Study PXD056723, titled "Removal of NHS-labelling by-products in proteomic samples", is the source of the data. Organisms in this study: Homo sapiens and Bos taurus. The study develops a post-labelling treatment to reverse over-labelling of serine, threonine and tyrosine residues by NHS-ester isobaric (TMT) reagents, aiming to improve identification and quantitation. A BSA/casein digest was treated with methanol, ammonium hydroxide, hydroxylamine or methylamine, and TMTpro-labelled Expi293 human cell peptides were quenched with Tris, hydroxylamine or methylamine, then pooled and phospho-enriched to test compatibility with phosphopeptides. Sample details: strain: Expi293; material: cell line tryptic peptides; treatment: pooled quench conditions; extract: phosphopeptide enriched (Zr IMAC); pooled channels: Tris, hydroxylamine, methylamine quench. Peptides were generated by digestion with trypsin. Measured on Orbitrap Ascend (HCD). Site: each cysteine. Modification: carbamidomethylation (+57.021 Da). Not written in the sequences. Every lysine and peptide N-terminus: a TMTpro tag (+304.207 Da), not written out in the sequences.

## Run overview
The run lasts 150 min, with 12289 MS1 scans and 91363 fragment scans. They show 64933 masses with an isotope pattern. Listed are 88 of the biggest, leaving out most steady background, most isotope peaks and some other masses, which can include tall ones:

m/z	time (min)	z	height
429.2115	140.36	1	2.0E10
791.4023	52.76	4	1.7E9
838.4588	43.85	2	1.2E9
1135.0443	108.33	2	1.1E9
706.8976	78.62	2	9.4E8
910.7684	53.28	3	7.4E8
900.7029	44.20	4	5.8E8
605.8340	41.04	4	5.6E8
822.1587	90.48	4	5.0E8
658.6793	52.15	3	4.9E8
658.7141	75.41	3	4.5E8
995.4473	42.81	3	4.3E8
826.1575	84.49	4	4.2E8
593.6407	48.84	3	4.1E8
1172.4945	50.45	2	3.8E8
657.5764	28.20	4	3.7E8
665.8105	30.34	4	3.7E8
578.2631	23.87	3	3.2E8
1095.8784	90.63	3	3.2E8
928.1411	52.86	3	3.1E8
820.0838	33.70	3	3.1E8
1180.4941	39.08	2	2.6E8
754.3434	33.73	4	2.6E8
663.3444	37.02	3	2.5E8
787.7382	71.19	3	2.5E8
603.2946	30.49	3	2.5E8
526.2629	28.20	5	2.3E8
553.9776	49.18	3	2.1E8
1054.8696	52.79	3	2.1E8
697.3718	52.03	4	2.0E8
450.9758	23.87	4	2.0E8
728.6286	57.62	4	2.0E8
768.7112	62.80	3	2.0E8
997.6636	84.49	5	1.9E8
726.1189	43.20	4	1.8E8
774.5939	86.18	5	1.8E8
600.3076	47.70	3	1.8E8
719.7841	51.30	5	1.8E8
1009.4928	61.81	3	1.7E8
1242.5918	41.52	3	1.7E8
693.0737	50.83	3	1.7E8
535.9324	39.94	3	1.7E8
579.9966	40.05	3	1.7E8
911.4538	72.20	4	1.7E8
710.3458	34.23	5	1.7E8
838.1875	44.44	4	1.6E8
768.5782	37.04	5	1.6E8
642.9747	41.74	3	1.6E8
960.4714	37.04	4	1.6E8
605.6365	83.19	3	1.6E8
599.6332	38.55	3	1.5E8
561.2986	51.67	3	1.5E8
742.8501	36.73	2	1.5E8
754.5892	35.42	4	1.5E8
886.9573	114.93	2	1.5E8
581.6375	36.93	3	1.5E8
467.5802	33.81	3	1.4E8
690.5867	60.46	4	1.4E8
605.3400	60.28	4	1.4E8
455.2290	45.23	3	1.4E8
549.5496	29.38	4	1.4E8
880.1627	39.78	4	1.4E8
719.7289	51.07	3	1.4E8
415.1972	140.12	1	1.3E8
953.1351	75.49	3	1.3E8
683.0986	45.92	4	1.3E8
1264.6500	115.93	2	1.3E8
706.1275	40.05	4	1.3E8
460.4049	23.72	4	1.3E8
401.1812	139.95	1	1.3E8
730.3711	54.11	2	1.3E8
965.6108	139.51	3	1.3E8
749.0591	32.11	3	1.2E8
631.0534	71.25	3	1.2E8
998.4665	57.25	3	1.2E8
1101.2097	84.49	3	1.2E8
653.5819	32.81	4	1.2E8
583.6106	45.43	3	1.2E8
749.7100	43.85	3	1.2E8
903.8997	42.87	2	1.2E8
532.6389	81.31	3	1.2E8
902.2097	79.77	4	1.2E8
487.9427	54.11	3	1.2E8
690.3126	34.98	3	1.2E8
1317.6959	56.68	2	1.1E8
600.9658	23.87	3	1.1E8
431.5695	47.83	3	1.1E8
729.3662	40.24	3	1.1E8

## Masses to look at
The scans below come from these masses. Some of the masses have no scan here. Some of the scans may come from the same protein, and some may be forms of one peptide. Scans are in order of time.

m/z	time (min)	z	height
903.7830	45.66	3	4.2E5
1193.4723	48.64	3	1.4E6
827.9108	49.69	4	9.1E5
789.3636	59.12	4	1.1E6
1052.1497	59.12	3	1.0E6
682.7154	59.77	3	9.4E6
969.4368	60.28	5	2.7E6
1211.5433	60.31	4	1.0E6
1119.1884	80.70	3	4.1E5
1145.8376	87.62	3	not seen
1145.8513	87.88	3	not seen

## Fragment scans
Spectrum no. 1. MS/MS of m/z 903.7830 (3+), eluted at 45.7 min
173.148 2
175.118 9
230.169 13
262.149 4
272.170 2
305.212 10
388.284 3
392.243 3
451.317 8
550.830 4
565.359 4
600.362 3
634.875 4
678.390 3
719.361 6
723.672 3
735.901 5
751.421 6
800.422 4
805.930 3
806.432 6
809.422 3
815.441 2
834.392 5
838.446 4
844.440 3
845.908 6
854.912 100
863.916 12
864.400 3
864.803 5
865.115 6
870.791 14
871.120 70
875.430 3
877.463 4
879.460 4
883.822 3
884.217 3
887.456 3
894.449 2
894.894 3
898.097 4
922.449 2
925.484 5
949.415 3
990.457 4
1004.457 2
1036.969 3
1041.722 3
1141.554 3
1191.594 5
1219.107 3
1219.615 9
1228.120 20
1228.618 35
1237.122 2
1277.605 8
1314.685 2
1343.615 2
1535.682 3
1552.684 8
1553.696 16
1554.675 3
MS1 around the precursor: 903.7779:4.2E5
Proposed sequence: SKEFVS[Phospho]SDESSSGENK
Conf.: 0.98
Could also be: n/a
Fragment ions: y1 (451.317), y2 (565.359), y4 (751.421), y5 (838.446), y6 (925.484), y8 (1141.554), y10 (1343.615), b1 (392.243), b4++ (550.830), b5++ (600.362), b6-H3PO4++ (634.875), b7-H3PO4++ (678.390), b8-H3PO4++ (735.901), b9-H3PO4++ (800.422), b11-H3PO4++ (887.456), precursor-H3PO4+++ (871.120), precursor-NH3+++ (898.097), tag ion (305.212)

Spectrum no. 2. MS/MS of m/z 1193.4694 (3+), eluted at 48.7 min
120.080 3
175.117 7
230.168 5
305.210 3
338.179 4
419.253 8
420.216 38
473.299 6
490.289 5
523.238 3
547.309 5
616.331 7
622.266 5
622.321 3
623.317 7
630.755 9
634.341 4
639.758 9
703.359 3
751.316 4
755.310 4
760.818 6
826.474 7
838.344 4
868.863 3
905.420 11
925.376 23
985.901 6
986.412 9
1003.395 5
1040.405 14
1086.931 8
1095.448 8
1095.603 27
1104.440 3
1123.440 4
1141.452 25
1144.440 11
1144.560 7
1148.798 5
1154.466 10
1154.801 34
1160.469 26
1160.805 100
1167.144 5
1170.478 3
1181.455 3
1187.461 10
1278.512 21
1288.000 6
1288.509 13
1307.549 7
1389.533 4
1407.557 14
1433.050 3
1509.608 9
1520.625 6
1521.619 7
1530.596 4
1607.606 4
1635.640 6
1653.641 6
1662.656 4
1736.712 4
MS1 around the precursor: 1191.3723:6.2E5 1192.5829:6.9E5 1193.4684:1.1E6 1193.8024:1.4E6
Proposed sequence: NAGSS[Phospho]SDGTEDSDFSTDLEHTDSSESDGTSR isolated at M+1
Conf.: 0.60
Could also be: NAGSSS[Phospho]DGTEDSDFSTDLEHTDSSESDGTSR isolated at M+1 (prob. 0.30); NAGS[Phospho]SSDGTEDSDFSTDLEHTDSSESDGTSR isolated at M+1 (prob. 0.05)
The site of the modification is ambiguous.
Fragment ions, assuming the first: y1 (175.117), y4 (420.216), y6 (622.266), y7 (751.316), y8 (838.344), y9 (925.376), y10 (1040.405), y11 (1141.452), y12 (1278.512), y12++ (639.758), y13 (1407.557), y14 (1520.625), y14++ (760.818), y15 (1635.640), y16 (1736.712), y16++ (868.863), y18++ (985.901), y20++ (1086.931), y21++ (1144.440), y24++ (1288.000), b1 (419.253), b2 (490.289), b3 (547.309), b4 (634.341), b7 (1003.395), b13 (1607.606), y11-H2O (1123.440), y12-H2O++ (630.755), y13-H2O (1389.533), b4-H2O (616.331), b5-H3PO4 (703.359), b7-H3PO4 (905.420), b11-H3PO4 (1307.549), b13-H3PO4 (1509.608), b27-H3PO4++ (1530.596), precursor-H3PO4+++ (1160.469), precursor-NH3+++ (1187.461), F immonium (120.080), tag ion (305.210), precursor-H3PO4+++ isotope (1160.805), y24++ isotope (1288.509), y14 isotope (1521.619)

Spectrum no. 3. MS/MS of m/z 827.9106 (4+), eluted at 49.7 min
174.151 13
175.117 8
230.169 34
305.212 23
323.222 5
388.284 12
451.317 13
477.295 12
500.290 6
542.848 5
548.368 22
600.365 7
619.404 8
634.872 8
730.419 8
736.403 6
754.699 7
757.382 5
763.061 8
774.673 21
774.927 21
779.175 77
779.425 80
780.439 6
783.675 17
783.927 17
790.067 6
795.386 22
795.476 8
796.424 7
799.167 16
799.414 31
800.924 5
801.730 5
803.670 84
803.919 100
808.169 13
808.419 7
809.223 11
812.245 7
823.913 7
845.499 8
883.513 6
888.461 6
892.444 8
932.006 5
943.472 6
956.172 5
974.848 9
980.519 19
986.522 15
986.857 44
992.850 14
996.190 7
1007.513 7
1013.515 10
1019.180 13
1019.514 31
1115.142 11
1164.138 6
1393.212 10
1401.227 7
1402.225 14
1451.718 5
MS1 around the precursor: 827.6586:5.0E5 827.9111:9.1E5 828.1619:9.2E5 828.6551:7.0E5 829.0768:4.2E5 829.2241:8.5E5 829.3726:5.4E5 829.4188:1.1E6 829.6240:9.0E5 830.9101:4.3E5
Proposed sequence: SKEFVS[Phospho]S[Phospho]DESSSGENKSK
Conf.: 0.50
Could also be: SKEFVS[Phospho]SDES[Phospho]SSGENKSK (prob. 0.10); SKEFVS[Phospho]SDESS[Phospho]SGENKSK (prob. 0.10); SKEFVS[Phospho]SDESSS[Phospho]GENKSK (prob. 0.05)
The site of the modification is ambiguous.
Fragment ions, assuming the first: y1 (451.317), y4++ (542.848), y11++ (888.461), b3++ (477.295), b5++ (600.365), b6-H3PO4++ (634.872), tag ion (305.212)

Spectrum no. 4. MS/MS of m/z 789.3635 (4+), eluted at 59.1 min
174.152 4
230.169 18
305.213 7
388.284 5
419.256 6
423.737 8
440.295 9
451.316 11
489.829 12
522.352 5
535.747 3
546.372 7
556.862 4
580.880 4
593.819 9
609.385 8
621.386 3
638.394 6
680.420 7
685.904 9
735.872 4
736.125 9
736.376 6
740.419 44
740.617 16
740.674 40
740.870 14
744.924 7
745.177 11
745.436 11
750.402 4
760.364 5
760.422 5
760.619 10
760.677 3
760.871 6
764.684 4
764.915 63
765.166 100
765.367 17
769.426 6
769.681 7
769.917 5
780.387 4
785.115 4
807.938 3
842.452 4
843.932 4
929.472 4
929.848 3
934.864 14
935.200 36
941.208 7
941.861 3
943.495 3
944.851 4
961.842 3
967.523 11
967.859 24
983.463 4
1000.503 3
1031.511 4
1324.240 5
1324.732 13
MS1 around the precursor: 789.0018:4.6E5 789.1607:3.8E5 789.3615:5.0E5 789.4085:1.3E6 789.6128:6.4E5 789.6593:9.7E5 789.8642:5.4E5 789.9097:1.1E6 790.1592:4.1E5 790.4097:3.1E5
Proposed sequence: QTRSS[Phospho]GS[Phospho]ETEQVVDFSDRETK
Conf.: 0.50
Could also be: QTRS[Phospho]SGS[Phospho]ETEQVVDFSDRETK (prob. 0.15); QT[Phospho]RSSGS[Phospho]ETEQVVDFSDRETK (prob. 0.10)
The site of the modification is ambiguous.
Fragment ions, assuming the first: y1 (451.316), y4++ (419.256), y7++ (593.819), y10++ (750.402), y13++ (929.472), b4-NH3 (760.422), b5-H3PO4++ (423.737), b6-H2O (983.463), b7-H3PO4++ (535.747), tag ion (305.213)

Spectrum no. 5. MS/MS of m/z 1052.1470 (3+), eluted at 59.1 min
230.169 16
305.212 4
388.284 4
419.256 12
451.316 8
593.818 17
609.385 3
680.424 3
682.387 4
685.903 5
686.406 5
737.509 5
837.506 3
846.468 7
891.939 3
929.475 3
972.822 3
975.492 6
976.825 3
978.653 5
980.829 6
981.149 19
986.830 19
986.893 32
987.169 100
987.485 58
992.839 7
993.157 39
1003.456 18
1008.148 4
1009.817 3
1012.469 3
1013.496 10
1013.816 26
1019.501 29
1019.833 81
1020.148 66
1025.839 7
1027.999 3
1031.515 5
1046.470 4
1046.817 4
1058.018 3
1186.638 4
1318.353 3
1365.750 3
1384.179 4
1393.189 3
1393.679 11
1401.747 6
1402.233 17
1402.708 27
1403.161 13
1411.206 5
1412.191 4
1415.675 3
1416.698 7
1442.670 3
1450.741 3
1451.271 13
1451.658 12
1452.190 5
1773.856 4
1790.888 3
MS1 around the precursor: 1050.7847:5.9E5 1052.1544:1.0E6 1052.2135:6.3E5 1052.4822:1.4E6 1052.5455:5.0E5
Proposed sequence: QTRSS[Phospho]GS[Phospho]ETEQVVDFSDRETK
Conf.: 0.35
Could also be: QTRS[Phospho]SGS[Phospho]ETEQVVDFSDRETK (prob. 0.25); QT[Phospho]RSSGS[Phospho]ETEQVVDFSDRETK (prob. 0.15)
The site of the modification is ambiguous.
Fragment ions, assuming the first: y1 (451.316), y4 (837.506), y4++ (419.256), y7 (1186.638), y7++ (593.818), y13++ (929.475), b5-H3PO4 (846.468), precursor-H3PO4+++ (1019.501), precursor-NH3+++ (1046.470), tag ion (305.212), precursor-H3PO4+++ isotope (1019.833)

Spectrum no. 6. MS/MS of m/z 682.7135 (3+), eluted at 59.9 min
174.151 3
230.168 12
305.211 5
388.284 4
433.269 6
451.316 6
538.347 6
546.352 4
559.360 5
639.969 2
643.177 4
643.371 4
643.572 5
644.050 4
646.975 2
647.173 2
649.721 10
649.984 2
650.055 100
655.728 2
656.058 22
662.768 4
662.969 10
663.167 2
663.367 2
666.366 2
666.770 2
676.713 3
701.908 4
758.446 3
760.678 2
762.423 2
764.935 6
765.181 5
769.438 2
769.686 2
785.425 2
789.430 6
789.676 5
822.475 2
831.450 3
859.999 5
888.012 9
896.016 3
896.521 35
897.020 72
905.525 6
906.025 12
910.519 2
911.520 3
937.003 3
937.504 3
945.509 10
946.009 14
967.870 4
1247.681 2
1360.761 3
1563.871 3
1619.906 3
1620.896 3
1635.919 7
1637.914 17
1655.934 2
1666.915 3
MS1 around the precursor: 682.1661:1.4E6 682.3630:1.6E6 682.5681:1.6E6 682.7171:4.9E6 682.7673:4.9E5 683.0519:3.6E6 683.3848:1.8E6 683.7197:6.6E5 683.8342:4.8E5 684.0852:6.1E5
Proposed sequence: QLSES[Phospho]FKSK
Conf.: 0.90
Could also be: QLS[Phospho]ESFKSK (prob. 0.05)
The site of the modification is ambiguous.
Fragment ions, assuming the first: y1 (451.316), y2 (538.347), y4++ (559.360), b1 (433.269), b2 (546.352), b4 (762.423), y7-H3PO4++ (701.908), y8-H3PO4++ (758.446), b5-H3PO4 (831.450), precursor-H3PO4+++ (650.055), precursor-H2O+++ (676.713), tag ion (305.211)

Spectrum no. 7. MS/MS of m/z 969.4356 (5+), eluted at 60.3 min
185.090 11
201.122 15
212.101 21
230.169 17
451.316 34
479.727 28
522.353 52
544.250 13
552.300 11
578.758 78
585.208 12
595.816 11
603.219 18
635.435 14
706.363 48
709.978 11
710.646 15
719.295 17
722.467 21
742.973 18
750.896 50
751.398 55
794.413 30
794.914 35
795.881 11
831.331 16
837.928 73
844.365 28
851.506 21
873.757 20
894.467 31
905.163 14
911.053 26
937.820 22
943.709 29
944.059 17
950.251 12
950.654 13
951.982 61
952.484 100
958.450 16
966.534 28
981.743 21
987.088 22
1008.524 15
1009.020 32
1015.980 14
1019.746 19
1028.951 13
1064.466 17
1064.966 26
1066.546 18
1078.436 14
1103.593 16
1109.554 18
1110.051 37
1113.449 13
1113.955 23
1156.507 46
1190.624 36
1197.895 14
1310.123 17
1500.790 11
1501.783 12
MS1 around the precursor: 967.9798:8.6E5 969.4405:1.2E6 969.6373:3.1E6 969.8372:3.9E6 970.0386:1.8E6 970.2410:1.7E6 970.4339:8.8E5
Proposed sequence: NTADHDES[Phospho]PPRT[Phospho]PTGNAPSSESDIDISSPNVSHDESIAK
Conf.: 0.95
Could also be: n/a
Fragment ions: y1 (451.316), y2 (522.353), y3 (635.435), y4 (722.467), y5 (851.506), y6 (966.534), y7 (1103.593), y7++ (552.300), y8 (1190.624), y8++ (595.816), y11 (1500.790), y11++ (750.896), y12++ (794.413), y13++ (837.928), y14++ (894.467), y15++ (951.982), y16++ (1008.524), y18++ (1109.554), b4 (706.363), b6 (958.450), b6++ (479.727), b7++ (544.250), b17++ (1113.449), b8-H3PO4 (1156.507), b8-H3PO4++ (578.758), b12-H3PO4++ (844.365), b16-H3PO4++ (1028.951), b17-H3PO4++ (1064.466), int PS (185.090), int IS (201.122), int PN (212.101), int PSSESD (603.219), y11++ isotope (751.398), y12++ isotope (794.914), y15++ isotope (952.484), y16++ isotope (1009.020), b17-H3PO4++ isotope (1064.966), y18++ isotope (1110.051), b17++ isotope (1113.955), y11 isotope (1501.783)

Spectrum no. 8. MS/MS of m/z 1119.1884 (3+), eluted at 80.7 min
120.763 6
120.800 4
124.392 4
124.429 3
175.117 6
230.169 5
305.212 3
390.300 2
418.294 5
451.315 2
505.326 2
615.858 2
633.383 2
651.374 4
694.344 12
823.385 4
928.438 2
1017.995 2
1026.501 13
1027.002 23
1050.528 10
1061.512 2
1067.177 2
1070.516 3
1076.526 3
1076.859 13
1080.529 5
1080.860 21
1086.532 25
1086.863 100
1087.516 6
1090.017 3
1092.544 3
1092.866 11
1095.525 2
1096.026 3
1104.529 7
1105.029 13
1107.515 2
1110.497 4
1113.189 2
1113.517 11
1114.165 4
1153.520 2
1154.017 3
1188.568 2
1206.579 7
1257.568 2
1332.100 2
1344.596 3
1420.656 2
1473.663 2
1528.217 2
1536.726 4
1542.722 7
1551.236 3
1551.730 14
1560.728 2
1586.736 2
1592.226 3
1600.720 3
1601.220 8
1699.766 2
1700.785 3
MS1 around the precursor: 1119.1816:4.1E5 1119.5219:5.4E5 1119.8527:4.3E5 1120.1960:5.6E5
Proposed sequence: LSQSSQDSS[Phospho]PVRNLQSFGTEEPAYSTR
Conf.: 0.90
Could also be: LSQSSQDS[Phospho]SPVRNLQSFGTEEPAYSTR (prob. 0.10)
The site of the modification is ambiguous.
Fragment ions, assuming the first: y1 (175.117), y6 (694.344), y7 (823.385), y10 (1110.497), y11 (1257.568), y12 (1344.596), y15 (1699.766), y16++ (928.438), y18++ (1026.501), y20++ (1153.520), b1 (418.294), b2 (505.326), b3 (633.383), b7 (1050.528), y18-NH3++ (1017.995), y20-H3PO4++ (1104.529), y26-H3PO4++ (1420.656), b9-H3PO4 (1206.579), a1 (390.300), precursor-H3PO4+++ (1086.532), precursor-H2O+++ (1113.189), precursor-NH3+++ (1113.517), tag ion (305.212), y18++ isotope (1027.002), y20-H3PO4++ isotope (1105.029), y20++ isotope (1154.017)

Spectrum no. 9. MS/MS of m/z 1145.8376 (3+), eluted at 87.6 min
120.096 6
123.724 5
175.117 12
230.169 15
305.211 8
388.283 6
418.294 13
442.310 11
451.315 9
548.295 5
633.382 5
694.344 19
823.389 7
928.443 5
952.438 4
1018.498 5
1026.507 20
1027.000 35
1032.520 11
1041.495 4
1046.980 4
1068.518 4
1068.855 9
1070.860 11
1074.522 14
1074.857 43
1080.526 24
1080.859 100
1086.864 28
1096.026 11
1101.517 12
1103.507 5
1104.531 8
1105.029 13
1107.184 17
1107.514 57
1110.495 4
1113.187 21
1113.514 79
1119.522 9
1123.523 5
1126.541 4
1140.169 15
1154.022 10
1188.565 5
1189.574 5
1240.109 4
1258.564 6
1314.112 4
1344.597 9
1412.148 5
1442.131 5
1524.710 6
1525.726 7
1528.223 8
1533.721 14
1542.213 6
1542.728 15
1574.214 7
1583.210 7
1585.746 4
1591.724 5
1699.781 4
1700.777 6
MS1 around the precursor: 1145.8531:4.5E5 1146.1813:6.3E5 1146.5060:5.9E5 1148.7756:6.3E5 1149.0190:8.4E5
Against scan 8, the neutral mass is about 79.95 Da heavier. Recurring here: scan 8's y1, y6, y7, y10, y12, y15, y16++ and y18++.
Proposed sequence: LSQS[Phospho]SQDSS[Phospho]PVRNLQSFGTEEPAYSTR
Conf.: 0.50
Could also be: LSQSS[Phospho]QDSS[Phospho]PVRNLQSFGTEEPAYSTR (prob. 0.30); LSQS[Phospho]SQDS[Phospho]SPVRNLQSFGTEEPAYSTR (prob. 0.10)
The site of the modification is ambiguous.
Fragment ions, assuming the first: y1 (175.117), y6 (694.344), y7 (823.389), y8 (952.438), y10 (1110.495), y12 (1344.597), y14 (1585.746), y15 (1699.781), y16++ (928.443), y18++ (1026.507), b1 (418.294), b3 (633.382), y20-H3PO4++ (1104.531), b7-H3PO4 (1032.520), precursor-H3PO4+++ (1113.187), precursor-NH3+++ (1140.169), tag ion (305.211), y18++ isotope (1027.000), y20-H3PO4++ isotope (1105.029), precursor-H3PO4+++ isotope (1113.514), y15 isotope (1700.777)

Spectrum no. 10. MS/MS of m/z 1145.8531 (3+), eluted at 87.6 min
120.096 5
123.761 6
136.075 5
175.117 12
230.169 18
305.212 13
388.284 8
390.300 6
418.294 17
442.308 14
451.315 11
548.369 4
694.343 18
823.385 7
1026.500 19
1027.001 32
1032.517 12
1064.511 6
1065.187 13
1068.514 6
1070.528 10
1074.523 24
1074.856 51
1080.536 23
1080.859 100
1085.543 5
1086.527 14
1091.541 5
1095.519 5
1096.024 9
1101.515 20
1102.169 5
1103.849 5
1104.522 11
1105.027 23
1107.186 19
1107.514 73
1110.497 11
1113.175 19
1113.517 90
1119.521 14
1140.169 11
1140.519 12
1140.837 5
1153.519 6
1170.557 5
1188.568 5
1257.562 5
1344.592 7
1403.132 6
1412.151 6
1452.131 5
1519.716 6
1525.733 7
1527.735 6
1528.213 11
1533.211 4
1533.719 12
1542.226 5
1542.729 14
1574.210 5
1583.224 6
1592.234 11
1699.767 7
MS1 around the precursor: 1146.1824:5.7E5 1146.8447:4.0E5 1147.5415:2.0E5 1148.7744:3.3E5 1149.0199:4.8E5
Proposed sequence: LSQS[Phospho]SQDSS[Phospho]PVRNLQSFGTEEPAYSTR
Conf.: 0.30
Could also be: LS[Phospho]QSSQDSS[Phospho]PVRNLQSFGTEEPAYSTR (prob. 0.25); LSQSS[Phospho]QDSS[Phospho]PVRNLQSFGTEEPAYSTR (prob. 0.25)
The site of the modification is ambiguous.
Fragment ions, assuming the first: y1 (175.117), y6 (694.343), y7 (823.385), y10 (1110.497), y11 (1257.562), y12 (1344.592), y15 (1699.767), y18++ (1026.500), y20++ (1153.519), b1 (418.294), y20-H3PO4++ (1104.522), b7-H3PO4 (1032.517), a1 (390.300), precursor-H3PO4+++ (1113.175), precursor-NH3+++ (1140.169), Y immonium (136.075), tag ion (305.212), y18++ isotope (1027.001), y20-H3PO4++ isotope (1105.027)

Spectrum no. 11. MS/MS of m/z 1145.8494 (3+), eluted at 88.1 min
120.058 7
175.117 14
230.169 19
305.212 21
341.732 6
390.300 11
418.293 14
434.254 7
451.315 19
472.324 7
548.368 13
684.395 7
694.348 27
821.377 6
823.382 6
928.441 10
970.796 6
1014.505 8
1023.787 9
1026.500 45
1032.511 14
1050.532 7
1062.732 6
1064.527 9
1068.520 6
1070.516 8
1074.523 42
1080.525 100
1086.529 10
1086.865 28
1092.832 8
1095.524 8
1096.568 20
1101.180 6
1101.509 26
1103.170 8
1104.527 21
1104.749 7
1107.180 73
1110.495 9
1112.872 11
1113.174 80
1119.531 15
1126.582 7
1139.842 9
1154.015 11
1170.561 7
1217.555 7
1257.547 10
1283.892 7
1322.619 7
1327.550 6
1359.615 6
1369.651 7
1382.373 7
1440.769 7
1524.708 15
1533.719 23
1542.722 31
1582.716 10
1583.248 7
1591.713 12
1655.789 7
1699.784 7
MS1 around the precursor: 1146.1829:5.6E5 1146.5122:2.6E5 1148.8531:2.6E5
Proposed sequence: LSQS[Phospho]SQDSS[Phospho]PVRNLQSFGTEEPAYSTR
Conf.: 0.30
Could also be: LS[Phospho]QSSQDSS[Phospho]PVRNLQSFGTEEPAYSTR (prob. 0.30); LSQSS[Phospho]QDSS[Phospho]PVRNLQSFGTEEPAYSTR (prob. 0.25)
The site of the modification is ambiguous.
Fragment ions, assuming the first: y1 (175.117), y6 (694.348), y7 (823.382), y10 (1110.495), y11 (1257.547), y15 (1699.784), y16++ (928.441), y18++ (1026.500), b1 (418.293), y12-NH3 (1327.550), y20-H3PO4++ (1104.527), b7-H3PO4 (1032.511), b21-H3PO4++ (1322.619), a1 (390.300), precursor-H3PO4+++ (1113.174), precursor-H2O+++ (1139.842), tag ion (305.212)

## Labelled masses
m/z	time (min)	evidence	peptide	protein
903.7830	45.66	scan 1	SKEFVS[Phospho]SDESSSGENK	SSRP1
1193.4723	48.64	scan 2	NAGSS[Phospho]SDGTEDSDFSTDLEHTDSSESDGTSR isolated at M+1 (site uncertain)	KAT7
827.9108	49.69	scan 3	SKEFVS[Phospho]S[Phospho]DESSSGENKSK (uncertain)	SSRP1, if the peptide is right
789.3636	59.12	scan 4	QTRSS[Phospho]GS[Phospho]ETEQVVDFSDRETK (uncertain)	KAT7, if the peptide is right
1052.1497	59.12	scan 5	QTRSS[Phospho]GS[Phospho]ETEQVVDFSDRETK (only a guess)	KAT7, if the peptide is right
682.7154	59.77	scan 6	QLSES[Phospho]FKSK (site uncertain)	SSRP1
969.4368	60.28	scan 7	NTADHDES[Phospho]PPRT[Phospho]PTGNAPSSESDIDISSPNVSHDESIAK	KAT7
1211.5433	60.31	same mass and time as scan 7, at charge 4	NTADHDES[Phospho]PPRT[Phospho]PTGNAPSSESDIDISSPNVSHDESIAK	KAT7
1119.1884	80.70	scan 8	LSQSSQDSS[Phospho]PVRNLQSFGTEEPAYSTR (site uncertain)	KAT7
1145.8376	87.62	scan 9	LSQS[Phospho]SQDSS[Phospho]PVRNLQSFGTEEPAYSTR (site uncertain)	KAT7
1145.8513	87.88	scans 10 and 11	LSQS[Phospho]SQDSS[Phospho]PVRNLQSFGTEEPAYSTR (site uncertain)	KAT7

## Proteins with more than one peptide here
- Scans 1 and 6: 2 peptides of FACT complex subunit SSRP1 (SSRP1, Q08945). These scans cover residues 655-677 of its 709 residues. Scan 3 may belong here too.
- Scans 2, 7, 8, 9 and 11: 3 peptides of Histone acetyltransferase KAT7 (KAT7, O95251). These scans cover residues 7-37, 49-75 and 117-155 of its 611 residues. Scans 4, 5 and 10 may belong here too.